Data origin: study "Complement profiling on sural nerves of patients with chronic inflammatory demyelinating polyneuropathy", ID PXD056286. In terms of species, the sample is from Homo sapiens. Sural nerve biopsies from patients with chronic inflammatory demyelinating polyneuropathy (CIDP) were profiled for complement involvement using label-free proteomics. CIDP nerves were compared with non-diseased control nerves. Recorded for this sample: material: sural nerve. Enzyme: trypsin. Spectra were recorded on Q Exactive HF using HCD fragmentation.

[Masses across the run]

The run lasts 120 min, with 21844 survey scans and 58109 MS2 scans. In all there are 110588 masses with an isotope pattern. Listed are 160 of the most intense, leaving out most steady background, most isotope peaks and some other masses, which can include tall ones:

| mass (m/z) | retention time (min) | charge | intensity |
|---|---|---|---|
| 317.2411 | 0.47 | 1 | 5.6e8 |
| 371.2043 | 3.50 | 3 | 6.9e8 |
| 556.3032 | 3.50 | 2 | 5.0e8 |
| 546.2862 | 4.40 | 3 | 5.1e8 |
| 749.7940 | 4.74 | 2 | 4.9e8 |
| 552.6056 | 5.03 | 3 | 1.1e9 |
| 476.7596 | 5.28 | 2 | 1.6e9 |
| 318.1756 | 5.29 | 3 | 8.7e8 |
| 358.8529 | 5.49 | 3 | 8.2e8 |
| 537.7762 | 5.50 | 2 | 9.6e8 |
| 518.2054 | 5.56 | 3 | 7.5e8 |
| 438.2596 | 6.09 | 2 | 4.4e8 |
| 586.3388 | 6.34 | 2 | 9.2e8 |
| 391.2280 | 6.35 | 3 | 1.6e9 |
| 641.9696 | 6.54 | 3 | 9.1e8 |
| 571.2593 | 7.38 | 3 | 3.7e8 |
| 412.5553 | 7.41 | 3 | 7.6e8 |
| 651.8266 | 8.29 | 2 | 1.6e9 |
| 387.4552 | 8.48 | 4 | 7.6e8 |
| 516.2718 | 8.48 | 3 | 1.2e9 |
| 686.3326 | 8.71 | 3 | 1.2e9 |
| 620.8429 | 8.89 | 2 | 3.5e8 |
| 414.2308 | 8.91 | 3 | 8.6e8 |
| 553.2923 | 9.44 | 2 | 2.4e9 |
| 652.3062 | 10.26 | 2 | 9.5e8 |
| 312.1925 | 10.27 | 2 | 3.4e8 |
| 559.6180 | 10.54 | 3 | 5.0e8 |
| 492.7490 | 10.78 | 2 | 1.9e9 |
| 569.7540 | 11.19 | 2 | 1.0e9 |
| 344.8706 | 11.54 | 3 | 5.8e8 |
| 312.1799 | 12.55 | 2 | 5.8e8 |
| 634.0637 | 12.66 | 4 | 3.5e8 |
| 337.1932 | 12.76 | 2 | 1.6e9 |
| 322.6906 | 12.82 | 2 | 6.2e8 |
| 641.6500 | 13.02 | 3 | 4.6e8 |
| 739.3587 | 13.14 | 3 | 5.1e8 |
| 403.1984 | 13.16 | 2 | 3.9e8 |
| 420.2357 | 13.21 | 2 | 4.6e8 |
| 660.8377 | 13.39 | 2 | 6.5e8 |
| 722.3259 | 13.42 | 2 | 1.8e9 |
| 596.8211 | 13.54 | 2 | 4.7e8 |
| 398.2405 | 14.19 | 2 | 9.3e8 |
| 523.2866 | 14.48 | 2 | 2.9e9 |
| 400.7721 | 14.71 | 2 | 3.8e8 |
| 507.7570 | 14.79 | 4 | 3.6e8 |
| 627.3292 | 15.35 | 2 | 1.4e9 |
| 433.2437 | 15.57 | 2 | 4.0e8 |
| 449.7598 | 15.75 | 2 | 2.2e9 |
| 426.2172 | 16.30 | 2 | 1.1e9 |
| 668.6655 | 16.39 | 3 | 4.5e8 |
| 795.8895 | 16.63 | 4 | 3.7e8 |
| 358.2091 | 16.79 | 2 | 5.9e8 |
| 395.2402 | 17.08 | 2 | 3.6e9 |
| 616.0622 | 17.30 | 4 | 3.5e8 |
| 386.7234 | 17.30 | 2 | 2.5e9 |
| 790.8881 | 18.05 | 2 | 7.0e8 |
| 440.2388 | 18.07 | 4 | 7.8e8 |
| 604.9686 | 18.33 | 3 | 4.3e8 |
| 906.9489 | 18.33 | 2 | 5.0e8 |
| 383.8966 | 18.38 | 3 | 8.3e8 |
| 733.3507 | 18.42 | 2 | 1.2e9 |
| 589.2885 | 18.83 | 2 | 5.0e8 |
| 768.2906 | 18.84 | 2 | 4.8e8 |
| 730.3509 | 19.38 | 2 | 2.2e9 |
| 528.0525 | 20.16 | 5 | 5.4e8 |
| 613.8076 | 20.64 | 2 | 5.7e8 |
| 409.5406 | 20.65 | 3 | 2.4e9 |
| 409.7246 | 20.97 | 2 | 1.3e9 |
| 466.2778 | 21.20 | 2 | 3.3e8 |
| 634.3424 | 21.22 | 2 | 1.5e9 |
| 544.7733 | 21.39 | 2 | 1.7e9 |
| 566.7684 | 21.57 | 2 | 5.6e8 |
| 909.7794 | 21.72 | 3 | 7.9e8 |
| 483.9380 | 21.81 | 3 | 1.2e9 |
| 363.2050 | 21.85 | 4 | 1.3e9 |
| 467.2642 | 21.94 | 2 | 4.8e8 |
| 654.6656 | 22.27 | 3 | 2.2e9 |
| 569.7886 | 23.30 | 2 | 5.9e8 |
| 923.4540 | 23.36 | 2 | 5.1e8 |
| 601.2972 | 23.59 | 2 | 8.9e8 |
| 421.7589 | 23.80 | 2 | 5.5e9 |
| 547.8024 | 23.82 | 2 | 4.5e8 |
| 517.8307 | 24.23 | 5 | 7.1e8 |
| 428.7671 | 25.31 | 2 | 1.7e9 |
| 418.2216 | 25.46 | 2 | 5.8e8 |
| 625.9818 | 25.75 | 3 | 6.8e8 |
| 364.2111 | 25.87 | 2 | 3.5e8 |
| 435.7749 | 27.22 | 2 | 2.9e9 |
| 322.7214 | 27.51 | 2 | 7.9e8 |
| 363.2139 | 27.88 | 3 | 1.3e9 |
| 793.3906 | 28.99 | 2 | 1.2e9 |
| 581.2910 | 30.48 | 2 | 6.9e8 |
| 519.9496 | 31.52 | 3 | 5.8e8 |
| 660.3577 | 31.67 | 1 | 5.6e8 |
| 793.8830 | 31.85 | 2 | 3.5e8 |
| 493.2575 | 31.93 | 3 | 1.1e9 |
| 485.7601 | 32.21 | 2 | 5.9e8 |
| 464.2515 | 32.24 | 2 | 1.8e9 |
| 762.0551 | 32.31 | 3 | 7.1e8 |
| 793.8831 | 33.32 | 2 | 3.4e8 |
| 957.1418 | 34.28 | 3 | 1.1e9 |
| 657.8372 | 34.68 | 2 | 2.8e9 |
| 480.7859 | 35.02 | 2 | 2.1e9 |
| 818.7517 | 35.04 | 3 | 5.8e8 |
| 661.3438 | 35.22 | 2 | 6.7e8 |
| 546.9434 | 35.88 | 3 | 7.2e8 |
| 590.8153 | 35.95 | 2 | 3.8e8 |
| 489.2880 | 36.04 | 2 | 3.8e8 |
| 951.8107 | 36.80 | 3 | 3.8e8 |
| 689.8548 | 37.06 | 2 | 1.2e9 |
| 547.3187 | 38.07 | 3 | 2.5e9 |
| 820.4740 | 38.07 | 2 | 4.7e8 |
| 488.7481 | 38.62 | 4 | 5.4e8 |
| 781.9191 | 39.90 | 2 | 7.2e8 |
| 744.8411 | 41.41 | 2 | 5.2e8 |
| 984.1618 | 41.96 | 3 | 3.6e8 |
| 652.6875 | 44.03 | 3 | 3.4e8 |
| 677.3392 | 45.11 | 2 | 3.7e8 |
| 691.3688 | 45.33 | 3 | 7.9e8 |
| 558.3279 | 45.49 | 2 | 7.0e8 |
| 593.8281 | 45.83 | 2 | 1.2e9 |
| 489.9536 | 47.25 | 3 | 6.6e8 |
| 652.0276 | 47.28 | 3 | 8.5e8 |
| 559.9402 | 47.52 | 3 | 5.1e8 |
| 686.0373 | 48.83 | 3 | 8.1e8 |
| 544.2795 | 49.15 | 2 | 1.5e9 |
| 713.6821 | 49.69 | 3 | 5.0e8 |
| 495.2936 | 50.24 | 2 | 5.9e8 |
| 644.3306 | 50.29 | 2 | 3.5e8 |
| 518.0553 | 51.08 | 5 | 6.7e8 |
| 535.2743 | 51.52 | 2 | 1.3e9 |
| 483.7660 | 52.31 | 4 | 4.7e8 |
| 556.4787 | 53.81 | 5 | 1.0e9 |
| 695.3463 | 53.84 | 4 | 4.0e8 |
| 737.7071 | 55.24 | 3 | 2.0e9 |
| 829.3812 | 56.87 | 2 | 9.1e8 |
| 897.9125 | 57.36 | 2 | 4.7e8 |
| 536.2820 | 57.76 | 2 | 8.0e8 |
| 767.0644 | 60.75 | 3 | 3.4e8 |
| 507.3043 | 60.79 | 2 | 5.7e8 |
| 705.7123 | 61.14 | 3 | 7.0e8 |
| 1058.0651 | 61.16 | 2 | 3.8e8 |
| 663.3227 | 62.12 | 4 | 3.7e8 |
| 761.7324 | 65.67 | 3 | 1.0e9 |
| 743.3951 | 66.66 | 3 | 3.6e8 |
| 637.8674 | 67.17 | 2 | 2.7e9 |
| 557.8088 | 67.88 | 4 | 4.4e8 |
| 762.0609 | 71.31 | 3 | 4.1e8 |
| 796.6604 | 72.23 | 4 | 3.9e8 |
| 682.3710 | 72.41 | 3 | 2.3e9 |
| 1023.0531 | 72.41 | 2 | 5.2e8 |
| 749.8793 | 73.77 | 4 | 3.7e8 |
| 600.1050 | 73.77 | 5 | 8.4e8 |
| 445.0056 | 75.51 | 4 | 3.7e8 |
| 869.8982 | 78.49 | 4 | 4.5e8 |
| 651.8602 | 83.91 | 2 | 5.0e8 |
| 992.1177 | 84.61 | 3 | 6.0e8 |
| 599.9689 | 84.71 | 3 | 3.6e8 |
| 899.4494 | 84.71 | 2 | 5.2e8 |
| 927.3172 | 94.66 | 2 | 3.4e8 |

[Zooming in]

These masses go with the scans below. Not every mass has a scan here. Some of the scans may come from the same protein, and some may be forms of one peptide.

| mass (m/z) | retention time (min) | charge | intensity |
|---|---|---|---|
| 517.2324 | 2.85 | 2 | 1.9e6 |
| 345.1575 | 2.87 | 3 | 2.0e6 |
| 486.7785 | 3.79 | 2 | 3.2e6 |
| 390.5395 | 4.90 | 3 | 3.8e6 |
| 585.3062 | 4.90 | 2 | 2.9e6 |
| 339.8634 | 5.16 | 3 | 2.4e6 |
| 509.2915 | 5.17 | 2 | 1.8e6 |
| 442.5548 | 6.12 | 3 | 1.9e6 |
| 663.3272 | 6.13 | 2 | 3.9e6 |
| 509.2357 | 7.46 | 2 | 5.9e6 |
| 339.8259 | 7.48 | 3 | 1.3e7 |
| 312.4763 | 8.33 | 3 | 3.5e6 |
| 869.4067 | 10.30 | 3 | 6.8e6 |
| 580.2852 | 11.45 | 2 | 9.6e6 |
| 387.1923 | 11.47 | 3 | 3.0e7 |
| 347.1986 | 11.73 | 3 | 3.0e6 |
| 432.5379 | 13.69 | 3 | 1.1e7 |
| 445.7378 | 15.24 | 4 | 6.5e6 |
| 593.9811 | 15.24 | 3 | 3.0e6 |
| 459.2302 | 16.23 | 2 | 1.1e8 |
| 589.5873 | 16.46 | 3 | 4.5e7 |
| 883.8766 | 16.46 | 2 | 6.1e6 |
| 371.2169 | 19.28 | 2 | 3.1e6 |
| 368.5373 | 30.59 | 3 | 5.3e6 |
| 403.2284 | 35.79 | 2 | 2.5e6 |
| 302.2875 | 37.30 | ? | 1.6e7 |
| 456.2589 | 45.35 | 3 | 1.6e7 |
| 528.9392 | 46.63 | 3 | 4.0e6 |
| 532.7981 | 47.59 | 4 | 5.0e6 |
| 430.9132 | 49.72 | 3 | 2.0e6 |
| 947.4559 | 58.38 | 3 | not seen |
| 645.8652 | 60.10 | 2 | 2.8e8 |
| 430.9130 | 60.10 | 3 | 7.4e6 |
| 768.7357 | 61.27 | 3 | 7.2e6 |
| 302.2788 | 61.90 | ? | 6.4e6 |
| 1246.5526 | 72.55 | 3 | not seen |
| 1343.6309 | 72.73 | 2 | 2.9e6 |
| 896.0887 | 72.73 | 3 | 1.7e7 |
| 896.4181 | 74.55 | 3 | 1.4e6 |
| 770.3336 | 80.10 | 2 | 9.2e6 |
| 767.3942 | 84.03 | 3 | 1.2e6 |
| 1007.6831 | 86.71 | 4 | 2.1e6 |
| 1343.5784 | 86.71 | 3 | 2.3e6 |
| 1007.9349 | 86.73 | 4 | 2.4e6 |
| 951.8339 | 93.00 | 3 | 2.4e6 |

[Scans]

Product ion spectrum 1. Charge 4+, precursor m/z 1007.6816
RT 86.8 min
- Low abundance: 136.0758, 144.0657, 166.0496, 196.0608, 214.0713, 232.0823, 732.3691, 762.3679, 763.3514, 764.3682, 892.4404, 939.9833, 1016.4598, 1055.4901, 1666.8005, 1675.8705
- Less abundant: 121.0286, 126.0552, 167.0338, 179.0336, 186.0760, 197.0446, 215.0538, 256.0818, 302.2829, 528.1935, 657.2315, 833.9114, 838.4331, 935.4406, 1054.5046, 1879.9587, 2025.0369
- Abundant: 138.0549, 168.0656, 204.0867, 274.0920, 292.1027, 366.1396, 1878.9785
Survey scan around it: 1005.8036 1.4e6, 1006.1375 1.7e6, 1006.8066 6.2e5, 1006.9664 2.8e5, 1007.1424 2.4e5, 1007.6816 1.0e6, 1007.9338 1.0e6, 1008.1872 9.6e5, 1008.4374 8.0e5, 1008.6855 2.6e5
Top candidate: VLPVN(HexNAc4Hex5Fuc1NeuAc2)VTDYC(cam)QLVR isolated at M+1
Probability correct: 90%
Protein: Fibrillin-1 (FBN1, P35555)
Fragment matches:
mz,ion
136.0758,Imm-Y
138.0549,ox HexNAc fragment
144.0657,ox HexNAc fragment
168.0656,ox HexNAc-2H2O
186.0760,ox HexNAc-H2O
204.0867,ox HexNAc
274.0920,ox NeuAc-H2O
292.1027,ox NeuAc
366.1396,ox HexHexNAc
528.1935,ox Hex2HexNAc
657.2315,ox HexHexNAcNeuAc
732.3691,y12++
838.4331,y6+
935.4406,y7-H2O+
939.9833,Y1++
1054.5046,y8+
1675.8705,Y0+
1878.9785,Y1+
2025.0369,Y1+Fuc+

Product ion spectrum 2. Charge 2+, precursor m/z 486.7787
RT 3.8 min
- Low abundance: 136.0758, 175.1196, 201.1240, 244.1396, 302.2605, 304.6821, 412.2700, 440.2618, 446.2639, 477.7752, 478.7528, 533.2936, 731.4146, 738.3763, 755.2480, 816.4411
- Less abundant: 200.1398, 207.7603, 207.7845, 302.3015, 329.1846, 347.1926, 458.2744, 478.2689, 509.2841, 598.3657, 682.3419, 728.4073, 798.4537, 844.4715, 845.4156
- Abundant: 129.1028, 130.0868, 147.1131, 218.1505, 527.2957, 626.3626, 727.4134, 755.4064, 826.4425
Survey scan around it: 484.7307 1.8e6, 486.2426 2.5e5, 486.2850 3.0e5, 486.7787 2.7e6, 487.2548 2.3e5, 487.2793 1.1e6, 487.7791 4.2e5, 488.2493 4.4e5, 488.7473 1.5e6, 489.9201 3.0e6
Top candidate: RSPVSVEAK
Probability correct: 99%
Protein: Tenascin-X (TNXB, P22105)
Fragment matches:
mz,ion
129.1028,y1-H2O+
130.0868,y1-NH3+
147.1131,y1+
200.1398,y2-H2O+
201.1240,y2-NH3+
218.1505,y2+
244.1396,b2+
304.6821,b6-H2O++
329.1846,y3-H2O+
347.1926,y3+
412.2700,a4+
440.2618,b4+
446.2639,y4+
477.7752,parent-H2O++
478.2689,parent-NH3++
509.2841,b5-H2O+
527.2957,b5+
533.2936,y5+
598.3657,a6+
626.3626,b6+
727.4134,a7+
738.3763,b7-NH3+
755.4064,b7+
816.4411,y8+
826.4425,b8+

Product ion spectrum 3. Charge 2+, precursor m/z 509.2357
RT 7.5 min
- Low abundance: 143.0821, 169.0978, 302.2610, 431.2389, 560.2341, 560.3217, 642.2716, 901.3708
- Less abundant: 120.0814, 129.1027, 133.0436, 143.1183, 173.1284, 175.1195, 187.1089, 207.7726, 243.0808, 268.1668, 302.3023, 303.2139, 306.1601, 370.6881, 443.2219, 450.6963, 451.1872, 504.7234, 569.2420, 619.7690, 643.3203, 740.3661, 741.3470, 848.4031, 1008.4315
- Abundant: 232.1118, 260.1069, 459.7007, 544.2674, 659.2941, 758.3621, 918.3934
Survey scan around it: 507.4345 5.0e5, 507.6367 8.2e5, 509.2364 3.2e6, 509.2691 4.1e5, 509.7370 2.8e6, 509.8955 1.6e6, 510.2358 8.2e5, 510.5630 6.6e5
Top candidate: VC(cam)VDTHMR
Probability correct: 99%
Protein: Fibrillin-1 (FBN1, P35555) (or a close relative)
Fragment matches:
mz,ion
133.0436,Imm-C(cam)
175.1195,y1+
232.1118,a2+
260.1069,b2+
306.1601,y2+
443.2219,y3+
450.6963,y7-H2O++
451.1872,y7-NH3++
459.7007,y7++
544.2674,y4+
642.2716,y5-NH3+
659.2941,y5+
758.3621,y6+
901.3708,y7-NH3+
918.3934,y7+

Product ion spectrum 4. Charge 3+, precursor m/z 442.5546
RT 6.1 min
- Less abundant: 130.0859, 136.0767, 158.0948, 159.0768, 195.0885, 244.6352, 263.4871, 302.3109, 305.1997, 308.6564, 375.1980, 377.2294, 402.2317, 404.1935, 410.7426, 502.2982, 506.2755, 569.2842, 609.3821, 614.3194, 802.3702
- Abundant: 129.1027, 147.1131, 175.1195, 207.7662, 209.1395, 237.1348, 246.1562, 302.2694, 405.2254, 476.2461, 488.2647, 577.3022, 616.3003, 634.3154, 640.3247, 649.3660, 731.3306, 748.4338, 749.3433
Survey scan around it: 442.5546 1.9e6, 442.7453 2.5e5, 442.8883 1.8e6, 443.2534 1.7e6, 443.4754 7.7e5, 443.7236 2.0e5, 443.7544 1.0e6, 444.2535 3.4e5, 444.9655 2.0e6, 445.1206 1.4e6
Top candidate: HGPLTADGTTEAR
Probability correct: 99%
Protein: Tenascin-X (TNXB, P22105)
Fragment matches:
mz,ion
158.0948,y1-NH3+
159.0768,internal-GT
175.1195,y1+
195.0885,b2+
244.6352,b5-H2O++
246.1562,y2+
308.6564,y6-H2O++
375.1980,y3+
377.2294,a4+
405.2254,b4+
476.2461,y4+
488.2647,b5-H2O+
506.2755,b5+
577.3022,b6+
616.3003,y6-H2O+
634.3154,y6+
731.3306,y7-H2O+
802.3702,y8-H2O+

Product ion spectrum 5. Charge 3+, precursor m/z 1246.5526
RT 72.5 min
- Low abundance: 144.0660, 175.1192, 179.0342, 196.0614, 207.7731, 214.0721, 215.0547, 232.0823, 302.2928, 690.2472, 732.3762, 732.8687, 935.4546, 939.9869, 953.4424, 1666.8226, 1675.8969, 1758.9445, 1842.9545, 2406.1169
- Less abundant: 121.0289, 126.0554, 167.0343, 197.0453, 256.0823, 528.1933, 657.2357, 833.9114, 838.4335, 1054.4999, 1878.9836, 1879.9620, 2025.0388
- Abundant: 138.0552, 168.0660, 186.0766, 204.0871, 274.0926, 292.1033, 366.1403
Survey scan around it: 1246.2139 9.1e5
Top candidate: VLPVN(HexNAc4Hex5Fuc1NeuAc1)VTDYC(cam)QLVR isolated at M+2
Probability correct: 90%
Protein: Fibrillin-1 (FBN1, P35555)
Fragment matches:
mz,ion
138.0552,ox HexNAc fragment
144.0660,ox HexNAc fragment
168.0660,ox HexNAc-2H2O
175.1192,y1+
186.0766,ox HexNAc-H2O
204.0871,ox HexNAc
274.0926,ox NeuAc-H2O
292.1033,ox NeuAc
366.1403,ox HexHexNAc
528.1933,ox Hex2HexNAc
657.2357,ox HexHexNAcNeuAc
732.3762,y12++
838.4335,y6+
935.4546,y7-H2O+
939.9869,Y1++
953.4424,y7+
1054.4999,y8+
1675.8969,Y0+
1878.9836,Y1+
2025.0388,Y1+Fuc+
2406.1169,Y4+

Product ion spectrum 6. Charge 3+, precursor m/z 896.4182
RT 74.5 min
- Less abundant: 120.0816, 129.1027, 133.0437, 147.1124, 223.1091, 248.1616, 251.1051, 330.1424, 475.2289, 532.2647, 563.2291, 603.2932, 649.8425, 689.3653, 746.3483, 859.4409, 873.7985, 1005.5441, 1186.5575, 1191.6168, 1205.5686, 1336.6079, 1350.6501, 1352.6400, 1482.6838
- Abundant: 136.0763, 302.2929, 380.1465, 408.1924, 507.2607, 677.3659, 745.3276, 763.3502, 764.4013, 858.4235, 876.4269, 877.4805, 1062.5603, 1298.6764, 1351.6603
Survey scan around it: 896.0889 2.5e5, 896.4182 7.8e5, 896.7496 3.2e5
Top candidate: TGPC(cam)FTVISNQMC(cam)Q(deam)GQLSGIVC(cam)TK
Probability correct: 98%
Protein: Fibrillin-1 (FBN1, P35555)
Fragment matches:
mz,ion
120.0816,Imm-F
129.1027,y1-H2O+
133.0437,Imm-C(cam)
147.1124,y1+
248.1616,y2+
330.1424,internal-SNQ
408.1924,y3+
507.2607,y4+
563.2291,b5+
677.3659,y6+
745.3276,b7-H2O+
763.3502,b7+
764.4013,y7+
858.4235,b8-H2O+
876.4269,b8+
877.4805,y8+
1005.5441,y9+
1062.5603,y10+
1191.6168,y11+
1205.5686,b11+
1336.6079,b12+
1351.6603,y12+
1482.6838,y13+

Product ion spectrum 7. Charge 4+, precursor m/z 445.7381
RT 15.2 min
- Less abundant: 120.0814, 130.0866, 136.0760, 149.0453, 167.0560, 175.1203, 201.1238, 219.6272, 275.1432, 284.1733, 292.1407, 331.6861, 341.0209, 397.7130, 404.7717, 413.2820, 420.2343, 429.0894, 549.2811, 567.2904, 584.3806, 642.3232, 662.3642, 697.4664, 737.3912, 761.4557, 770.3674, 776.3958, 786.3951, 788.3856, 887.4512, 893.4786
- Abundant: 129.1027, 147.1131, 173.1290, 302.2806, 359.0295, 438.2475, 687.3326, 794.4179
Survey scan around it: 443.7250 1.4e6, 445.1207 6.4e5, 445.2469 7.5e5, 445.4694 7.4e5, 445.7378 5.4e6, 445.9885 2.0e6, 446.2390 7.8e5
Top candidate: VGGKESEVTVGGLEPGHK
Probability correct: 99%
Protein: Tenascin-X (TNXB, P22105)
Fragment matches:
mz,ion
129.1027,a2+
130.0866,y1-NH3+
147.1131,y1+
173.1290,internal-VT-CO
201.1238,internal-VT
219.6272,y4++
275.1432,y5-H2O++
284.1733,y2+
292.1407,internal-PGH
331.6861,y6-H2O++
397.7130,y8++
420.2343,y4-H2O+
438.2475,y4+
549.2811,y5-H2O+
567.2904,y5+
662.3642,y6-H2O+
687.3326,b7+
737.3912,y7+
786.3951,b8+
794.4179,y8+
887.4512,b9+
893.4786,y9+

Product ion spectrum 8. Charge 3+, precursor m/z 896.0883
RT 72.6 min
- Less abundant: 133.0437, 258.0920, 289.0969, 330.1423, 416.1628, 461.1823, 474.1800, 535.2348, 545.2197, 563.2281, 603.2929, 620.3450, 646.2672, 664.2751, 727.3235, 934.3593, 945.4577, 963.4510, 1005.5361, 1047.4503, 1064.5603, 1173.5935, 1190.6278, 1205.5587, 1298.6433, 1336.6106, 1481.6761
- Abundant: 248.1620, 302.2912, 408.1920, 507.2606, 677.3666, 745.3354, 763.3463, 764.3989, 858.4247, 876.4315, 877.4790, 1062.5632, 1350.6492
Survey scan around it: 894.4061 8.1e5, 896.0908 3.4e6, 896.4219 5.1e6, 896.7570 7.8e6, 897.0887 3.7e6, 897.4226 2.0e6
Relative to scan 6, the neutral mass is about 0.99 Da lighter. Recurring here: that scan's y2+, y3+, y4+, y6+, y7+, y8+, y9+ and y10+. Moved by the same mass: that scan's y11+ to 1190.6278, y12+ to 1350.6492, y13+ to 1481.6761.
Top candidate: TGPC(cam)FTVISNQMC(cam)QGQLSGIVC(cam)TK
Probability correct: 99%
Protein: Fibrillin-1 (FBN1, P35555)
Fragment matches:
mz,ion
133.0437,Imm-C(cam)
248.1620,y2+
258.0920,internal-PC(cam)
289.0969,internal-C(cam)Q
330.1423,internal-SNQ
408.1920,y3+
416.1628,b4+
461.1823,internal-SNQM
474.1800,internal-C(cam)QGQ
507.2606,y4+
535.2348,a5+
545.2197,b5-H2O+
563.2281,b5+
620.3450,y5+
646.2672,b6-H2O+
664.2751,b6+
677.3666,y6+
745.3354,b7-H2O+
763.3463,b7+
764.3989,y7+
858.4247,b8-H2O+
876.4315,b8+
877.4790,y8+
945.4577,b9-H2O+
963.4510,b9+
1005.5361,y9+
1062.5632,y10+
1173.5935,y11-NH3+
1190.6278,y11+
1205.5587,b11+
1336.6106,b12+
1350.6492,y12+
1481.6761,y13+

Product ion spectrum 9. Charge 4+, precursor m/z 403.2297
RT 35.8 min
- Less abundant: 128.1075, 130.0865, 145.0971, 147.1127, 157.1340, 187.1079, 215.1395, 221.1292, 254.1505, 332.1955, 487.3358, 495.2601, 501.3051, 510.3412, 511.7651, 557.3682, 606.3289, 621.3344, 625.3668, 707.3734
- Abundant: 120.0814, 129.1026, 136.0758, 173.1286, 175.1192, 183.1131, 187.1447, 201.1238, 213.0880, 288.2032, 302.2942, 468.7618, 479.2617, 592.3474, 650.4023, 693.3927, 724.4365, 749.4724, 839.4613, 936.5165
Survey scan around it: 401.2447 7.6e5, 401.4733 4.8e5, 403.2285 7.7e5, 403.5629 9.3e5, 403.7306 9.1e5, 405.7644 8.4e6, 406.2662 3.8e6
Top candidate: VPKISM(ox)PDVDLHLK isolated at M+2
Probability correct: 75%
Close rivals: VP(ox)KISMPDVDLHLK isolated at M+2 (20%)
Protein: Neuroblast differentiation-associated protein AHNAK (AHNAK, Q09666)
Fragment matches for the first candidate:
mz,ion
129.1026,y1-H2O+
130.0865,y1-NH3+
147.1127,y1+
468.7618,y8++
479.2617,internal-DLHL
510.3412,y4+
625.3668,y5+
724.4365,y6+
839.4613,y7+
936.5165,y8+

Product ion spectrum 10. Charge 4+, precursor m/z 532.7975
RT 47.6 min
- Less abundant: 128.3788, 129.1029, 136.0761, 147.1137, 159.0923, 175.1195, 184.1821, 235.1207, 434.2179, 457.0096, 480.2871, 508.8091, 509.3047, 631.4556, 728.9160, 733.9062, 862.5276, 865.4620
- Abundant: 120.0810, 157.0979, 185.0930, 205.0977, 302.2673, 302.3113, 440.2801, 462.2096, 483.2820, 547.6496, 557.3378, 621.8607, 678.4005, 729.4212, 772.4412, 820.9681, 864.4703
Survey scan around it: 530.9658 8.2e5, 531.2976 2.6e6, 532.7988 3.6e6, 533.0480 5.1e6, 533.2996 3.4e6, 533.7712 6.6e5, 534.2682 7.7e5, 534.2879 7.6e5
Top candidate: FGVPSPSTLEPHPRPLLQR
Probability correct: 99%
Protein: Tenascin-X (TNXB, P22105) (or a close relative)
Fragment matches:
mz,ion
120.0810,Imm-F
129.1029,internal-GV-CO
157.0979,internal-GV
175.1195,y1+
185.0930,internal-PS
205.0977,b2+
235.1207,internal-PH
440.2801,y7++
457.0096,y16++++
508.8091,y8++
547.6496,y14+++
557.3378,y9++
621.8607,y10++
678.4005,y11++
772.4412,y13++
820.9681,y14++
862.5276,y7-NH3+

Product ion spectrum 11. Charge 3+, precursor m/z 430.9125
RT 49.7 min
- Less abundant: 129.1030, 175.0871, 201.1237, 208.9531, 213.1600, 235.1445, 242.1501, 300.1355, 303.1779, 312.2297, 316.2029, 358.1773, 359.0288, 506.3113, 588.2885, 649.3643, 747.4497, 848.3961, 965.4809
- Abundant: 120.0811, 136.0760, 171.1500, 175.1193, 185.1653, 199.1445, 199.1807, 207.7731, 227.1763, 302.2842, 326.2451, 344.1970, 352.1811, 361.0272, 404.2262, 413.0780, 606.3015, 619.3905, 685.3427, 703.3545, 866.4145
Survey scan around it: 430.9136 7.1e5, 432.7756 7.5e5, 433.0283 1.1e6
Top candidate: LLVHQRMHTR
Probability correct: 90%
Protein: Zinc finger protein 268 (ZNF268, Q14587)
Fragment matches:
mz,ion
175.1193,y1+
199.1807,a2+
227.1763,b2+
326.2451,b3+
965.4809,y7+

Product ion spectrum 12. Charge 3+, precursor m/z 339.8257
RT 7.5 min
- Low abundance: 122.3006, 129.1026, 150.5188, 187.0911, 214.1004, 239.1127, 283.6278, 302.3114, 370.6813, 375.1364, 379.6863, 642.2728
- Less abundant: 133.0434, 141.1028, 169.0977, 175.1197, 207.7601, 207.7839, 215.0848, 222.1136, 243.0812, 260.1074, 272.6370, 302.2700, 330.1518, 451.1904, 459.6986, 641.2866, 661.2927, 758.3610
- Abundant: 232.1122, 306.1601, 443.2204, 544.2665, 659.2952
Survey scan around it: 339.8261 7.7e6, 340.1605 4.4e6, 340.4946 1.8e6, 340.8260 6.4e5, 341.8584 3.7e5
The same neutral mass as scan 3, in a different charge state and at about the same time. Shared peaks include scan 3's b2+, y1+, y2+, y3+, y4+, y5+, y6+ and y7++.
Top candidate: VC(cam)VDTHMR
Probability correct: 99%
Protein: Fibrillin-1 (FBN1, P35555) (or a close relative)
Fragment matches:
mz,ion
133.0434,Imm-C(cam)
175.1197,y1+
222.1136,y3++
232.1122,a2+
239.1127,internal-TH
260.1074,b2+
272.6370,y4++
306.1601,y2+
330.1518,y5++
370.6813,y6-H2O++
375.1364,internal-C(cam)VD
379.6863,y6++
443.2204,y3+
451.1904,y7-NH3++
459.6986,y7++
544.2665,y4+
641.2866,y5-H2O+
642.2728,y5-NH3+
659.2952,y5+
758.3610,y6+

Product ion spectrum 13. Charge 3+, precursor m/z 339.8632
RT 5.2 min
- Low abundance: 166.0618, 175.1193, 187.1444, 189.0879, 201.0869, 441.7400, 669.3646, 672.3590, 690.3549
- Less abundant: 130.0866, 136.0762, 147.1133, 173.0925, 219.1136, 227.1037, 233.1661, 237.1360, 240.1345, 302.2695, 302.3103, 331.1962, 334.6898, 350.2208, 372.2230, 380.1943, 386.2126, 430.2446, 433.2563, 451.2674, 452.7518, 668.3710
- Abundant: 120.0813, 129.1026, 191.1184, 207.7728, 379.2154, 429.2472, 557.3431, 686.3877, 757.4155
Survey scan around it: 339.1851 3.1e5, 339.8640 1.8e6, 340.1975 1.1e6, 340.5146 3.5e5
Top candidate: IFAEKGPQK
Probability correct: 99%
Protein: Tenascin (TNC, P24821)
Fragment matches:
mz,ion
120.0813,Imm-F
129.1026,y1-H2O+
130.0866,y1-NH3+
147.1133,y1+
173.0925,internal-AE-CO
191.1184,internal-FA-CO
201.0869,internal-AE
219.1136,internal-FA
233.1661,a2+
334.6898,y6-H2O++
372.2230,y3+
379.2154,y7++
429.2472,y4+
452.7518,y8++
557.3431,y5+
668.3710,y6-H2O+
669.3646,y6-NH3+
686.3877,y6+
757.4155,y7+

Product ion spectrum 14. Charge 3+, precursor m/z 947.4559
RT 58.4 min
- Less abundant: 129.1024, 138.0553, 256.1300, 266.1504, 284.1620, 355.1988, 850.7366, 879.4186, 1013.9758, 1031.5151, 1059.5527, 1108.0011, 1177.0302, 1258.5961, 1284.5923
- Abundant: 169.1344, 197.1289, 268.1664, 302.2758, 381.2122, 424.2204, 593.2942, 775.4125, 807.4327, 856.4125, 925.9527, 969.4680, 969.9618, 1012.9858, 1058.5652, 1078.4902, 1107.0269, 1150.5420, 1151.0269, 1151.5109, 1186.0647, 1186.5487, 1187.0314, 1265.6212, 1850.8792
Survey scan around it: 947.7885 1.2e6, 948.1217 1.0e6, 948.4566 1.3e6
Top candidate: VSSPVASGMSSPSGGSTVSFSHTLPDFSK
Probability correct: 90%
Protein: Tensin-1 (TNS1, Q9HBL0)
Fragment matches:
mz,ion
129.1024,y1-H2O+
169.1344,internal-PV-CO
197.1289,internal-PV
256.1300,b3-H2O+
266.1504,internal-SPV-H2O
268.1664,internal-PVA
284.1620,internal-SPV
355.1988,internal-SPVA
381.2122,y3+
593.2942,y5+
807.4327,y7+
856.4125,y26+++
925.9527,y18++
969.4680,y19++
969.9618,y19++ iso1
1012.9858,y20++
1031.5151,y9+
1078.4902,y21++
1107.0269,y22++
1150.5420,y23++
1177.0302,y24-H2O++
1186.0647,y24++
1265.6212,y11+
1850.8792,y18+

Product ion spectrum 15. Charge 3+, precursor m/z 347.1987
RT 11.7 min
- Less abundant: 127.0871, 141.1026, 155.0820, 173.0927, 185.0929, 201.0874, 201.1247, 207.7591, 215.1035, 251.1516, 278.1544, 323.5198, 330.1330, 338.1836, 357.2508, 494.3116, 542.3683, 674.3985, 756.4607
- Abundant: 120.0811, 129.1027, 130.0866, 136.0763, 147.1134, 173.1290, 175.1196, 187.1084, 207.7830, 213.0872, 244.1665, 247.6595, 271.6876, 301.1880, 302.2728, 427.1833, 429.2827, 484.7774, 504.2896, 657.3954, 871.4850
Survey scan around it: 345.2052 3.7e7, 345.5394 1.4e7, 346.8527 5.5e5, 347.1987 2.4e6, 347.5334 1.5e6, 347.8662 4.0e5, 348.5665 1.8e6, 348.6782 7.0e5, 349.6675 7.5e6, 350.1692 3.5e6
Top candidate: APDVDIKGPK
Probability correct: 85%
Close rivals: GPEVDIKGPK (15%)
Protein: Neuroblast differentiation-associated protein AHNAK (AHNAK, Q09666)
Fragment matches for the first candidate:
mz,ion
129.1027,y1-H2O+
130.0866,y1-NH3+
141.1026,a2+
147.1134,y1+
244.1665,y2+
271.6876,y5++
301.1880,y3+
323.5198,y9+++
330.1330,internal-DVD
427.1833,internal-PDVD
429.2827,y4+
484.7774,y9++
542.3683,y5+
657.3954,y6+
756.4607,y7+
871.4850,y8+

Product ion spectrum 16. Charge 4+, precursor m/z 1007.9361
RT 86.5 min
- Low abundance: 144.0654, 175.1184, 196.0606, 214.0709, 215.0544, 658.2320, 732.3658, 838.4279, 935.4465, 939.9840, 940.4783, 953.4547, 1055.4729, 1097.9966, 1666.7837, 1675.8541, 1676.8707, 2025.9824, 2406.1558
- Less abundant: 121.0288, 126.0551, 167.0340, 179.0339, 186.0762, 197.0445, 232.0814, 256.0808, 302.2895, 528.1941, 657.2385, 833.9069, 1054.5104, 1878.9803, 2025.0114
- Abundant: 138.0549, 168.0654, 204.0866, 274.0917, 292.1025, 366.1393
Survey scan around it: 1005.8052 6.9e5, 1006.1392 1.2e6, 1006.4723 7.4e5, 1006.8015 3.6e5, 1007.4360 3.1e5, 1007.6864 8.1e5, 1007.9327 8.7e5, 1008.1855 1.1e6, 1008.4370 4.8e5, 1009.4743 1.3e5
Top candidate: VLPVN(HexNAc4Hex5Fuc1NeuAc2)VTDYC(cam)QLVR isolated at M+2
Probability correct: 90%
Protein: Fibrillin-1 (FBN1, P35555)
Fragment matches:
mz,ion
138.0549,ox HexNAc fragment
144.0654,ox HexNAc fragment
168.0654,ox HexNAc-2H2O
175.1184,y1+
186.0762,ox HexNAc-H2O
204.0866,ox HexNAc
274.0917,ox NeuAc-H2O
292.1025,ox NeuAc
366.1393,ox HexHexNAc
528.1941,ox Hex2HexNAc
657.2385,ox HexHexNAcNeuAc
732.3658,y12++
838.4279,y6+
935.4465,y7-H2O+
939.9840,Y1++
940.4783,Y1++ iso1
953.4547,y7+
1054.5104,y8+
1675.8541,Y0+
1676.8707,Y0+ iso1
1878.9803,Y1+
2025.0114,Y1+Fuc+
2406.1558,Y4+

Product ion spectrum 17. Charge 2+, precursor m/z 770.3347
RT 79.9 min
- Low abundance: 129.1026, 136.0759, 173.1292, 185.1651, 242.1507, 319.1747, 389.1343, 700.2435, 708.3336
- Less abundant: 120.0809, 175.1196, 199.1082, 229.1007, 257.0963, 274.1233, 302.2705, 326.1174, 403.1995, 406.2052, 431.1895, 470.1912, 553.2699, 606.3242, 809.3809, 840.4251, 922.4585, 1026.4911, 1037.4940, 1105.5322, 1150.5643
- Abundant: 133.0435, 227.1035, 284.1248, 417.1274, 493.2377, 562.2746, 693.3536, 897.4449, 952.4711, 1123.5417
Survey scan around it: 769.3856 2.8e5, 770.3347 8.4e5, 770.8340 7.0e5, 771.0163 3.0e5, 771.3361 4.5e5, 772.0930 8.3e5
Top candidate: C(pyrocam)LC(cam)PEGFSLSSSGR
Probability correct: 75%
Protein: Fibrillin-1 (FBN1, P35555), if the peptide is right
Fragment matches:
mz,ion
120.0809,Imm-F
133.0435,Imm-C(cam)
175.1196,y1+
199.1082,internal-PE-CO
227.1035,internal-PE
229.1007,a2+
257.0963,b2+
274.1233,internal-LC(cam)
284.1248,internal-PEG
319.1747,y3+
389.1343,a3+
406.2052,y4+
417.1274,b3+
493.2377,y5+
553.2699,y11-H2O++
562.2746,y11++
606.3242,y6+
693.3536,y7+
700.2435,b6+
840.4251,y8+
897.4449,y9+
1026.4911,y10+
1105.5322,y11-H2O+
1123.5417,y11+

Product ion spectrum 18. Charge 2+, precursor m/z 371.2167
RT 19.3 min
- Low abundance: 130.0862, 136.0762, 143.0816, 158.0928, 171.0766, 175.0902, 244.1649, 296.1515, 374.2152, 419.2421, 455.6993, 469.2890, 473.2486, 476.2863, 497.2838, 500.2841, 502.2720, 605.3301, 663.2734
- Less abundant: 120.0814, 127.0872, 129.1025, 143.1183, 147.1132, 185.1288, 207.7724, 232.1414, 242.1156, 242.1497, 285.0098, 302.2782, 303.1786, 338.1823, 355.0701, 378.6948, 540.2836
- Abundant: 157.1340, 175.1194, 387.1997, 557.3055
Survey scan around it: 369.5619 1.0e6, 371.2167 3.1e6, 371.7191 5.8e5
Top candidate: ALGLDPR
Probability correct: 85%
Protein: Transcription factor AP-2-epsilon (TFAP2E, Q6VUC0)
Fragment matches:
mz,ion
157.1340,a2+
158.0928,y1-NH3+
175.1194,y1+
185.1288,b2+
242.1497,b3+
387.1997,y3+
500.2841,y4+
540.2836,y5-NH3+
557.3055,y5+

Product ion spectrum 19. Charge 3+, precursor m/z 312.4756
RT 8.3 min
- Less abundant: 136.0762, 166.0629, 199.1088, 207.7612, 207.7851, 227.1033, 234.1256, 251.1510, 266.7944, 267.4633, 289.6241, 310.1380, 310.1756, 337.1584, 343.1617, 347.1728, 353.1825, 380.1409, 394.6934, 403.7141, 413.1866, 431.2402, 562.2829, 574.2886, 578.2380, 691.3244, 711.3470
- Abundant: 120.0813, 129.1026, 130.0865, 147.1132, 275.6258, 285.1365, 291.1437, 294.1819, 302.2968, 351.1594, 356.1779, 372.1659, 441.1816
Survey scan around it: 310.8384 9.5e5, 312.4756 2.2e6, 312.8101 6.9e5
Top candidate: M(ox)PEMHFK
Probability correct: 99%
Protein: Neuroblast differentiation-associated protein AHNAK (AHNAK, Q09666)
Fragment matches:
mz,ion
120.0813,Imm-F
129.1026,y1-H2O+
130.0865,y1-NH3+
147.1132,y1+
291.1437,parent-CH4SO+++
294.1819,y2+
310.1380,b3-CH4SO+
337.1584,y5-H2O++
394.6934,y6++
431.2402,y3+
441.1816,b4-CH4SO+
562.2829,y4+
578.2380,b5-CH4SO+
691.3244,y5+

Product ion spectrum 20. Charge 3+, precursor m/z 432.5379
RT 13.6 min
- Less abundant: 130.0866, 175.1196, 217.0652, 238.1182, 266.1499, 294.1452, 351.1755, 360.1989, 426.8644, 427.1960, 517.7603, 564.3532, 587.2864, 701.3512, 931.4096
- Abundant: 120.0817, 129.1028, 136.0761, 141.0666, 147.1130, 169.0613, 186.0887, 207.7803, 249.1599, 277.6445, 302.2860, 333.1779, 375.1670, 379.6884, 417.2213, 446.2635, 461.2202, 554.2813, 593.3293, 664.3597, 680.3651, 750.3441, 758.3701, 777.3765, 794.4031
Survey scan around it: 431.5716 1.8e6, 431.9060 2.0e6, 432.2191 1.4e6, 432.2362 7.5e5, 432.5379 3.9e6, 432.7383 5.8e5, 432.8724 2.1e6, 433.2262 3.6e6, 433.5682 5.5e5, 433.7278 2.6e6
Top candidate: M(ox)NLYGFHGGQR
Probability correct: 99%
Protein: Tenascin-X (TNXB, P22105)
Fragment matches:
mz,ion
120.0817,Imm-F
136.0761,Imm-Y
175.1196,y1+
277.6445,y5++
351.1755,y6++
360.1989,y3+
375.1670,b3+
379.6884,y7++
417.2213,y4+
426.8644,parent-NH3+++
427.1960,parent-NH3+++ iso1
461.2202,y8++
517.7603,y9++
554.2813,y5+
701.3512,y6+
758.3701,y7+
Probable second peptide in the scan: ANSFLGEK/2 at m/z 433.23, with y1+ 147.1130, b2+ 186.0887, y3+ 333.1779, y4+ 446.2635, y5+ 593.3293, y6+ 680.3651, y7+ 794.4031

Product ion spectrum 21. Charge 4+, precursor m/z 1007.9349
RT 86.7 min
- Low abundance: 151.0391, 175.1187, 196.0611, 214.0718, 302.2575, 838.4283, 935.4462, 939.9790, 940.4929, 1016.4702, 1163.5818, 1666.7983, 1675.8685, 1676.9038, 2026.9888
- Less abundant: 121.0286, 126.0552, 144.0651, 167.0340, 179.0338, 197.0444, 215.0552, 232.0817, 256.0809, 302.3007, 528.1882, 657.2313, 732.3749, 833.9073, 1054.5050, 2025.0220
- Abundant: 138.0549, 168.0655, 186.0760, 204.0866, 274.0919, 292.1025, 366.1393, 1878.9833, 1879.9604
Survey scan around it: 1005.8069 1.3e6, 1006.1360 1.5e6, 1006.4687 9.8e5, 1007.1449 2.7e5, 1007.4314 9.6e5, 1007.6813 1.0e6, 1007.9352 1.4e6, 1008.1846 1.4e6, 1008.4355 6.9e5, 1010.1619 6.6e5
Top candidate: VLPVN(HexNAc4Hex5Fuc1NeuAc2)VTDYC(cam)QLVR isolated at M+2
Probability correct: 90%
Protein: Fibrillin-1 (FBN1, P35555)
Fragment matches:
mz,ion
138.0549,ox HexNAc fragment
144.0651,ox HexNAc fragment
168.0655,ox HexNAc-2H2O
175.1187,y1+
186.0760,ox HexNAc-H2O
204.0866,ox HexNAc
274.0919,ox NeuAc-H2O
292.1025,ox NeuAc
366.1393,ox HexHexNAc
528.1882,ox Hex2HexNAc
657.2313,ox HexHexNAcNeuAc
732.3749,y12++
838.4283,y6+
935.4462,y7-H2O+
939.9790,Y1++
1054.5050,y8+
1675.8685,Y0+
1878.9833,Y1+
2025.0220,Y1+Fuc+

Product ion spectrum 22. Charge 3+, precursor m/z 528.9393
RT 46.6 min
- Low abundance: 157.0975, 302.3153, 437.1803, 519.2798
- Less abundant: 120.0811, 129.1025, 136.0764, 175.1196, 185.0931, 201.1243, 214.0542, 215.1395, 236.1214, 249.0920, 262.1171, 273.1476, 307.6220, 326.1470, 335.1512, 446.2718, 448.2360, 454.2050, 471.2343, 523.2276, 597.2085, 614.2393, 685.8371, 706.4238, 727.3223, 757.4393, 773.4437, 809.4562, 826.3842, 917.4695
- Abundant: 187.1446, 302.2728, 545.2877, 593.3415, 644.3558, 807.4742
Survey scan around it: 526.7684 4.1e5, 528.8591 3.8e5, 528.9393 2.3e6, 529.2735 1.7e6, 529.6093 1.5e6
Top candidate: TLPGGNQC(cam)IVPIC(cam)R
Probability correct: 99%
Protein: Fibrillin-1 (FBN1, P35555) (or a close relative)
Fragment matches:
mz,ion
175.1196,y1+
187.1446,a2+
215.1395,b2+
273.1476,y4++
326.1470,internal-PGGN
335.1512,y2+
448.2360,y3+
454.2050,internal-PGGNQ
545.2877,y4+
614.2393,internal-PGGNQC(cam)
644.3558,y5+
685.8371,y12++
757.4393,y6+
917.4695,y7+

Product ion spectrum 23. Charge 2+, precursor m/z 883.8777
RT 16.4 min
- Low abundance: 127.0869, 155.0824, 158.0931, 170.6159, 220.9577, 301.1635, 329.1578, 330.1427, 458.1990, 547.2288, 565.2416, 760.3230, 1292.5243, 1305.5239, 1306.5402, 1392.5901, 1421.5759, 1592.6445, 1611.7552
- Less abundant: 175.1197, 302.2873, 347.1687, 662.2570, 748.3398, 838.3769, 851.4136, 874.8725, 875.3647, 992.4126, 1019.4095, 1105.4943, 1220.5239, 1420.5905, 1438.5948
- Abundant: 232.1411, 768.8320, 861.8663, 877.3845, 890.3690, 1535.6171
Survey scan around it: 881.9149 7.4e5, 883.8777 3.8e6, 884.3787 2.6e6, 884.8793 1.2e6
Top candidate: TEC(cam)RDIDEC(cam)LQN(deam)GR
Probability correct: 99%
Protein: Fibrillin-1 (FBN1, P35555)
Fragment matches:
mz,ion
158.0931,y1-NH3+
175.1197,y1+
232.1411,y2+
329.1578,y3-H2O+
330.1427,y3-NH3+
347.1687,y3+
458.1990,y4-NH3+
547.2288,b4+
662.2570,b5+
748.3398,y6+
760.3230,y12-NH3++
768.8320,y12++
874.8725,parent-H2O++
875.3647,parent-NH3++
877.3845,y7+
890.3690,b7+
992.4126,y8+
1019.4095,b8+
1105.4943,y9+
1220.5239,y10+
1292.5243,b10+
1392.5901,a11+
1420.5905,b11+
1535.6171,b12+
1592.6445,b13+

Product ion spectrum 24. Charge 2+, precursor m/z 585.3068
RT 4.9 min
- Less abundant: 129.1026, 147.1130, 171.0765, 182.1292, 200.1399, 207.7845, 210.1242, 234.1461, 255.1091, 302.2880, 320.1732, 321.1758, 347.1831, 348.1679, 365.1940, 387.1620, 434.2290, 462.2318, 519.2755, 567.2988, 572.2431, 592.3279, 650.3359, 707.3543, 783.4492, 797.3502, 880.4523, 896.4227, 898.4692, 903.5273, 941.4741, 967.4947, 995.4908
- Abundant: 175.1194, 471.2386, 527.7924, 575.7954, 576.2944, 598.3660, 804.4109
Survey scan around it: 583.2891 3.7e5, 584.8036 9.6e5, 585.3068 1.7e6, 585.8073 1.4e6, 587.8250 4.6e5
Top candidate: DRDGQPQVVR
Probability correct: 99%
Protein: Tenascin-X (TNXB, P22105)
Fragment matches:
mz,ion
175.1194,y1+
255.1091,b2-NH3+
387.1620,b3+
519.2755,y9-NH3++
527.7924,y9++
572.2431,b5+
576.2944,parent-H2O++
598.3660,y5+
783.4492,y7+
797.3502,b7+
896.4227,b8+
898.4692,y8+
967.4947,a9+
995.4908,b9+
Probable second peptide in the scan: QVHPDTGISSK/2 at m/z 584.80, with y1+ 147.1130, y2+ 234.1461, y3+ 321.1758, b3+ 365.1940, y6+ 592.3279, y7+ 707.3543, y8+ 804.4109, y9+ 941.4741

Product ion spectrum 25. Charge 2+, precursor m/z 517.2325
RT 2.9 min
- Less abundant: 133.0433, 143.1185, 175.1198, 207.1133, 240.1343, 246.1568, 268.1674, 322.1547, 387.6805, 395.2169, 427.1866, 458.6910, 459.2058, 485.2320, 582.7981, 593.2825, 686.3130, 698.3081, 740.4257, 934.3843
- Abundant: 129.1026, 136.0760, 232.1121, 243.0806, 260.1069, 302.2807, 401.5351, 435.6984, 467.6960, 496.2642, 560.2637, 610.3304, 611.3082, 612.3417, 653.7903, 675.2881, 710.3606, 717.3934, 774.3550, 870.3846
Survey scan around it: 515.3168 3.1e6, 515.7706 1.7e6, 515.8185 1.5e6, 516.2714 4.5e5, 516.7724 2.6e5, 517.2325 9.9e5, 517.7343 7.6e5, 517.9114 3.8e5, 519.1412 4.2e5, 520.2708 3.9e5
Relative to scan 3, this peptide measures about 15.99 Da heavier. The peaks in common include scan 3's b2+ and y1+. Shifted by that mass: scan 3's y2+ to 322.1547, y3+ to 459.2058, y4+ to 560.2637, y5+ to 675.2881, y6+ to 774.3550.
Top candidate: VC(cam)VDTHM(ox)R
Probability correct: 99%
Protein: Fibrillin-1 (FBN1, P35555) (or a close relative)
Fragment matches:
mz,ion
133.0433,Imm-C(cam)
175.1198,y1+
232.1121,a2+
260.1069,b2+
322.1547,y2+
387.6805,y6++
395.2169,y3-CH4SO+
435.6984,y7-CH4SO++
458.6910,y7-H2O++
459.2058,y3+
467.6960,y7++
485.2320,parent-CH4SO++
496.2642,y4-CH4SO+
560.2637,y4+
675.2881,y5+
710.3606,y6-CH4SO+
774.3550,y6+
870.3846,y7-CH4SO+
934.3843,y7+

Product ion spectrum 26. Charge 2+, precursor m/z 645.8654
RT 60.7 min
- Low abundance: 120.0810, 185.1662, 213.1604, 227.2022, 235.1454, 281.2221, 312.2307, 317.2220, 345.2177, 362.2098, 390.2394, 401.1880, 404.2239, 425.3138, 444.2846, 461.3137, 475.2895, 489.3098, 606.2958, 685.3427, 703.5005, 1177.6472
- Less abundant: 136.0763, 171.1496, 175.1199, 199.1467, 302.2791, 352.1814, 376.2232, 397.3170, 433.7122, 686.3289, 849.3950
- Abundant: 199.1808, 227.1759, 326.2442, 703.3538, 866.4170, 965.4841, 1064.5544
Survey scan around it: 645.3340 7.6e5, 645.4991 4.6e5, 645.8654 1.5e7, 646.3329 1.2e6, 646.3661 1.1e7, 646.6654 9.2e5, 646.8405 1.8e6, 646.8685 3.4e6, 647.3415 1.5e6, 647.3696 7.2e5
Same neutral mass as scan 11, at another charge, but 11 min later. Shared peaks include that scan's b2+, b3+, y1+ and y7+.
Top candidate: LLVHQRMHTR
Probability correct: 90%
Protein: Zinc finger protein 268 (ZNF268, Q14587)
Fragment matches:
mz,ion
175.1199,y1+
185.1662,internal-LV-CO
199.1808,a2+
213.1604,internal-LV
227.1759,b2+
326.2442,b3+
965.4841,y7+
1064.5544,y8+
1177.6472,y9+

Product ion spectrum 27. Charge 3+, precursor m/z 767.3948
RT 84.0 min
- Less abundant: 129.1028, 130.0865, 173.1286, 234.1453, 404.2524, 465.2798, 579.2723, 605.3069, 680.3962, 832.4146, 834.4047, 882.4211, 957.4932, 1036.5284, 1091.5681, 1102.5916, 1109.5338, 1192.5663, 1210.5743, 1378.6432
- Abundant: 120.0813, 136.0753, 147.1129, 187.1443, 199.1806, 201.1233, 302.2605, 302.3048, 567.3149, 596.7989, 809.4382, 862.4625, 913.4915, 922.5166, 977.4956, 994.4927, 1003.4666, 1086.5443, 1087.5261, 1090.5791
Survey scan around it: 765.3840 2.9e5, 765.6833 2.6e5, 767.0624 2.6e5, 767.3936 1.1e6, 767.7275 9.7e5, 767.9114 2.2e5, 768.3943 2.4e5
Top candidate: DITGLREATEYEIELYGISK
Probability correct: 99%
Protein: Tenascin (TNC, P24821)
Fragment matches:
mz,ion
129.1028,y1-H2O+
130.0865,y1-NH3+
136.0753,Imm-Y
147.1129,y1+
201.1233,a2+
234.1453,y2+
404.2524,y4+
567.3149,y5+
680.3962,y6+
809.4382,y7+
922.5166,y8+
957.4932,b9+
977.4956,y17-NH3++
1036.5284,y18++
1086.5443,b10+
1378.6432,b12+

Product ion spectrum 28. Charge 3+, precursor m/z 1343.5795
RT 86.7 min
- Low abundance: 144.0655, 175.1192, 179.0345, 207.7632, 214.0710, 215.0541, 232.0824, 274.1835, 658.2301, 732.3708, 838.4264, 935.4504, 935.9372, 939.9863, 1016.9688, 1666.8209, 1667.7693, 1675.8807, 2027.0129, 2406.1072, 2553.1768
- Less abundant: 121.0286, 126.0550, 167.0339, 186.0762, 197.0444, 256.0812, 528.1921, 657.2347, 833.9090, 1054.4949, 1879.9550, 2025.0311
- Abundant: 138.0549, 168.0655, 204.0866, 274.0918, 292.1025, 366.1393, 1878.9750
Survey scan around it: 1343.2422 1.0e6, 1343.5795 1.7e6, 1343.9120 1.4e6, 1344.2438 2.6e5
Top candidate: VLPVN(HexNAc4Hex5Fuc1NeuAc2)VTDYC(cam)QLVR isolated at M+2
Probability correct: 90%
Protein: Fibrillin-1 (FBN1, P35555)
Fragment matches:
mz,ion
138.0549,ox HexNAc fragment
144.0655,ox HexNAc fragment
168.0655,ox HexNAc-2H2O
175.1192,y1+
186.0762,ox HexNAc-H2O
204.0866,ox HexNAc
274.0918,ox NeuAc-H2O
292.1025,ox NeuAc
366.1393,ox HexHexNAc
528.1921,ox Hex2HexNAc
657.2347,ox HexHexNAcNeuAc
732.3708,y12++
838.4264,y6+
935.4504,y7-H2O+
939.9863,Y1++
1054.4949,y8+
1675.8807,Y0+
1878.9750,Y1+
2025.0311,Y1+Fuc+

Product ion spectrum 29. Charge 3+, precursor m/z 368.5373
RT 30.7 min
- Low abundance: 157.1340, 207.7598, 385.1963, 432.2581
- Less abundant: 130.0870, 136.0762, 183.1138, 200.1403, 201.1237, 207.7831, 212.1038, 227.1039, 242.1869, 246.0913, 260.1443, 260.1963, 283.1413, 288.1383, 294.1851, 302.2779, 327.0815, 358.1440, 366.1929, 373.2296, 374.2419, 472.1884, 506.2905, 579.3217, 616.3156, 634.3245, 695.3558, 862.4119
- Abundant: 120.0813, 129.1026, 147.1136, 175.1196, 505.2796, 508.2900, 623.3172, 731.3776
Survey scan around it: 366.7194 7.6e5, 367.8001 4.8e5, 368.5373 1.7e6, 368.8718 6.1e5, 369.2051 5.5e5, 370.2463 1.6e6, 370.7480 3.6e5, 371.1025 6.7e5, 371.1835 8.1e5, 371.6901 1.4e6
Top candidate: LKMPEMNIK
Probability correct: 99%
Protein: Neuroblast differentiation-associated protein AHNAK (AHNAK, Q09666)
Fragment matches:
mz,ion
129.1026,y1-H2O+
130.0870,y1-NH3+
147.1136,y1+
242.1869,b2+
260.1963,y2+
358.1440,internal-MPE
366.1929,y6++
373.2296,b3+
374.2419,y3+
472.1884,internal-PEMN
505.2796,y4+
616.3156,y5-H2O+
634.3245,y5+
731.3776,y6+
862.4119,y7+

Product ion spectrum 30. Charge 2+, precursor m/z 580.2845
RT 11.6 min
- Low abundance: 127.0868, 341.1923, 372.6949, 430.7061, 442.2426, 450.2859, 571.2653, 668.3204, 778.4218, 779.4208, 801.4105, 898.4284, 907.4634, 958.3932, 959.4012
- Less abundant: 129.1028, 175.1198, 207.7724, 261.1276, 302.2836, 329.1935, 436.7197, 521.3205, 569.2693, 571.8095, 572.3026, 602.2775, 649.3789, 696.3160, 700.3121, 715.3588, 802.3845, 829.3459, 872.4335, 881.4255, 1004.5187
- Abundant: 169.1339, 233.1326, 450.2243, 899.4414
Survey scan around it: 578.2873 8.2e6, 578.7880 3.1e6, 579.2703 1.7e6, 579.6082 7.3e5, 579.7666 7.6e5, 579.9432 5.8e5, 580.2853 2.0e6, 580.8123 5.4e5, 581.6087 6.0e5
Top candidate: M(ox)IPSLC(cam)THGK
Probability correct: 99%
Protein: Fibrillin-1 (FBN1, P35555)
Fragment matches:
mz,ion
129.1028,y1-H2O+
233.1326,a2+
261.1276,b2+
341.1923,y3+
442.2426,y4+
450.2243,y8++
602.2775,y5+
696.3160,internal-PSLC(cam)TH
700.3121,b6-H2O+
715.3588,y6+
802.3845,y7+
881.4255,y8-H2O+
899.4414,y8+

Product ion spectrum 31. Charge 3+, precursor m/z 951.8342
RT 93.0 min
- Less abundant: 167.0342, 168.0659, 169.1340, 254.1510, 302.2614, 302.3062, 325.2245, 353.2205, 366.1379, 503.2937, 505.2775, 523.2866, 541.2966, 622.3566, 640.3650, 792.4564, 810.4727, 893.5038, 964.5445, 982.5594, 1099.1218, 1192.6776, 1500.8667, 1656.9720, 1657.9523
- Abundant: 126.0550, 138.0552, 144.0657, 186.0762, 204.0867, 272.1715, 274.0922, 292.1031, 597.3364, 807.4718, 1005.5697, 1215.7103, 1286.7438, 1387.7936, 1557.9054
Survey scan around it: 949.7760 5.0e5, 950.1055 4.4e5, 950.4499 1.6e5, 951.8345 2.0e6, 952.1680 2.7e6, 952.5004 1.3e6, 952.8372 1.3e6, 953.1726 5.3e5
Top candidate: VGPVSTVGITAPLPTPLPVEPR, carrying O-linked sugar of composition HexNAc1Hex1NeuAc1 (+656.228 Da) at an undetermined site
Probability correct: 90%
Protein: Tenascin-X (TNXB, P22105)
Fragment matches:
mz,ion
138.0552,ox HexNAc fragment
144.0657,ox HexNAc fragment
168.0659,ox HexNAc-2H2O
186.0762,ox HexNAc-H2O
204.0867,ox HexNAc
254.1510,b3+
272.1715,y2+
274.0922,ox NeuAc-H2O
292.1031,ox NeuAc
325.2245,a4+
353.2205,b4+
366.1379,ox HexHexNAc
503.2937,y9++
523.2866,b6-H2O+
541.2966,b6+
597.3364,y5+
622.3566,b7-H2O+
640.3650,b7+
792.4564,b9-H2O+
807.4718,y7+
810.4727,b9+
893.5038,b10-H2O+
964.5445,b11-H2O+
982.5594,b11+
1005.5697,y9+
1099.1218,Y0++
1192.6776,b13+
1215.7103,y11+
1286.7438,y12+
1387.7936,y13+
1500.8667,y14+
1557.9054,y15+
1656.9720,y16+

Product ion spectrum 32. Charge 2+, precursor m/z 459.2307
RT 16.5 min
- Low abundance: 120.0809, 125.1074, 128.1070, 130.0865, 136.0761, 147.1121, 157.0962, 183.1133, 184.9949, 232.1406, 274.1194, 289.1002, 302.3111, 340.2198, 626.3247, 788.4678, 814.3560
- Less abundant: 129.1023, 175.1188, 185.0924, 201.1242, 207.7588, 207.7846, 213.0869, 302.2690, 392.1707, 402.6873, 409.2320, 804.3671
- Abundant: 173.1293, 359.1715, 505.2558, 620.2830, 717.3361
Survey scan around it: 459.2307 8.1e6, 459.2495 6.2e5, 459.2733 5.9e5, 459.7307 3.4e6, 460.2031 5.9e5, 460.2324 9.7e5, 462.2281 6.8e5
Top candidate: ISPDLC(cam)GR
Probability correct: 99%
Protein: Fibrillin-1 (FBN1, P35555)
Fragment matches:
mz,ion
157.0962,internal-SP-CO
173.1293,a2+
175.1188,y1+
183.1133,b2-H2O+
185.0924,internal-SP
201.1242,b2+
213.0869,internal-PD
232.1406,y2+
359.1715,y6++
392.1707,y3+
402.6873,y7++
505.2558,y4+
620.2830,y5+
717.3361,y6+
804.3671,y7+

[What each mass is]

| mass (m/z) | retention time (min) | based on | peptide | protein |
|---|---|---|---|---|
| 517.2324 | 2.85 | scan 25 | VC(cam)VDTHM(ox)R | FBN1 (or a close relative) |
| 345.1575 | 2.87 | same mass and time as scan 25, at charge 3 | VC(cam)VDTHM(ox)R | FBN1 (or a close relative) |
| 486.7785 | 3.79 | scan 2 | RSPVSVEAK | TNXB |
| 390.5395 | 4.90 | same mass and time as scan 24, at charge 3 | DRDGQPQVVR | TNXB |
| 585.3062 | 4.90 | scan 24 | DRDGQPQVVR | TNXB |
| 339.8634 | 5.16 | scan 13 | IFAEKGPQK | TNC |
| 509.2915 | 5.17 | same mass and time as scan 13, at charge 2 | IFAEKGPQK | TNC |
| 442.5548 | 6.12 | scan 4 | HGPLTADGTTEAR | TNXB |
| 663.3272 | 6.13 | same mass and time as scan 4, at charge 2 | HGPLTADGTTEAR | TNXB |
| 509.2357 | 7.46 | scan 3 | VC(cam)VDTHMR | FBN1 (or a close relative) |
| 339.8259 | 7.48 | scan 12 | VC(cam)VDTHMR | FBN1 (or a close relative) |
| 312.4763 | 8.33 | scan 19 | M(ox)PEMHFK | AHNAK |
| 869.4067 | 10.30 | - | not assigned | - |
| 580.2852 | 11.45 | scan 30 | M(ox)IPSLC(cam)THGK | FBN1 |
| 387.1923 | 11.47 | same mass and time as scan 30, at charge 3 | M(ox)IPSLC(cam)THGK | FBN1 |
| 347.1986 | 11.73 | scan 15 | APDVDIKGPK | AHNAK |
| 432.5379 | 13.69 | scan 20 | M(ox)NLYGFHGGQR | TNXB |
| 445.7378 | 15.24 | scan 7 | VGGKESEVTVGGLEPGHK | TNXB |
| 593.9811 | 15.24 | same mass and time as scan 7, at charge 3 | VGGKESEVTVGGLEPGHK | TNXB |
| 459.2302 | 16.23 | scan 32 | ISPDLC(cam)GR | FBN1 |
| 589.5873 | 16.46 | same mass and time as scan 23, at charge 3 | TEC(cam)RDIDEC(cam)LQN(deam)GR | FBN1 |
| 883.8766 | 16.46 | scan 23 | TEC(cam)RDIDEC(cam)LQN(deam)GR | FBN1 |
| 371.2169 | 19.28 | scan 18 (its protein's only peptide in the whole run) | ALGLDPR | TFAP2E (rests on one peptide) |
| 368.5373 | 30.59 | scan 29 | LKMPEMNIK | AHNAK |
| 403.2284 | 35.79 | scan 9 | VPKISM(ox)PDVDLHLK isolated at M+2 (site uncertain) | AHNAK |
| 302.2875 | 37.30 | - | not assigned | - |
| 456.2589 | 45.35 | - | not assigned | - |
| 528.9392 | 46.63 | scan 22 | TLPGGNQC(cam)IVPIC(cam)R | FBN1 (or a close relative) |
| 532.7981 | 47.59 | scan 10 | FGVPSPSTLEPHPRPLLQR | TNXB (or a close relative) |
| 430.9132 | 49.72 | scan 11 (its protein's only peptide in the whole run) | LLVHQRMHTR | ZNF268 (rests on one peptide) |
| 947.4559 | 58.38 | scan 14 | VSSPVASGMSSPSGGSTVSFSHTLPDFSK | TNS1 |
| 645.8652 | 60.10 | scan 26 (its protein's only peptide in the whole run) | LLVHQRMHTR | ZNF268 (rests on one peptide) |
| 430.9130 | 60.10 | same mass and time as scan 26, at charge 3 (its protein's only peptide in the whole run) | LLVHQRMHTR | ZNF268 (rests on one peptide) |
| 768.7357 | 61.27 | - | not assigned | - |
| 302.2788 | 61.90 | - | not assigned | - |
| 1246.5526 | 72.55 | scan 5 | VLPVN(HexNAc4Hex5Fuc1NeuAc1)VTDYC(cam)QLVR isolated at M+2 | FBN1 |
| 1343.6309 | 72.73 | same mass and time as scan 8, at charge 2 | TGPC(cam)FTVISNQMC(cam)QGQLSGIVC(cam)TK | FBN1 |
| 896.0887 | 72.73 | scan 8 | TGPC(cam)FTVISNQMC(cam)QGQLSGIVC(cam)TK | FBN1 |
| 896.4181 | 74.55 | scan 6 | TGPC(cam)FTVISNQMC(cam)Q(deam)GQLSGIVC(cam)TK | FBN1 |
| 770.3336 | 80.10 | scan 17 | C(pyrocam)LC(cam)PEGFSLSSSGR (uncertain) | FBN1, if the peptide is right |
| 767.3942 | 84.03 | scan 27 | DITGLREATEYEIELYGISK | TNC |
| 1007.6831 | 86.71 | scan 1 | VLPVN(HexNAc4Hex5Fuc1NeuAc2)VTDYC(cam)QLVR isolated at M+1 | FBN1 |
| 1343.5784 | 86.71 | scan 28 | VLPVN(HexNAc4Hex5Fuc1NeuAc2)VTDYC(cam)QLVR isolated at M+2 | FBN1 |
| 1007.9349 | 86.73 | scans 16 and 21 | VLPVN(HexNAc4Hex5Fuc1NeuAc2)VTDYC(cam)QLVR isolated at M+2 | FBN1 |
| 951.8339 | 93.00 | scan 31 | VGPVSTVGITAPLPTPLPVEPR plus O-linked sugar of composition HexNAc1Hex1NeuAc1 (+656.228 Da), site not determined | TNXB |

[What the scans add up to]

- Scans 1, 3, 5, 6, 8, 12, 16, 21, 22, 23, 25, 28, 30 and 32: 7 peptides of Fibrillin-1 (FBN1, P35555). These scans cover residues 73-86, 183-206, 444-457, 526-539, 651-658, 1034-1043 and 1076-1083 of its 2871 residues. 2 of the peptides could also come from a close relative. Scan 17 may belong here too.
- Scans 2, 4, 7, 10, 20, 24 and 31: 7 peptides of Tenascin-X (TNXB, P22105). These scans cover residues 1418-1435, 1654-1662, 1750-1762, 2053-2063, 3202-3211, 3243-3264 and 3689-3707 of its 4244 residues. 1 of the peptides could also come from a close relative.
- Scans 9, 15, 19 and 29: 4 peptides of Neuroblast differentiation-associated protein AHNAK (AHNAK, Q09666). These scans cover residues 815-828, 1185-1191, 1482-1491 and 2567-2575 of its 5890 residues.
- Scans 13 and 27: 2 peptides of Tenascin (TNC, P24821). These scans cover residues 1676-1695 and 1867-1875 of its 2201 residues.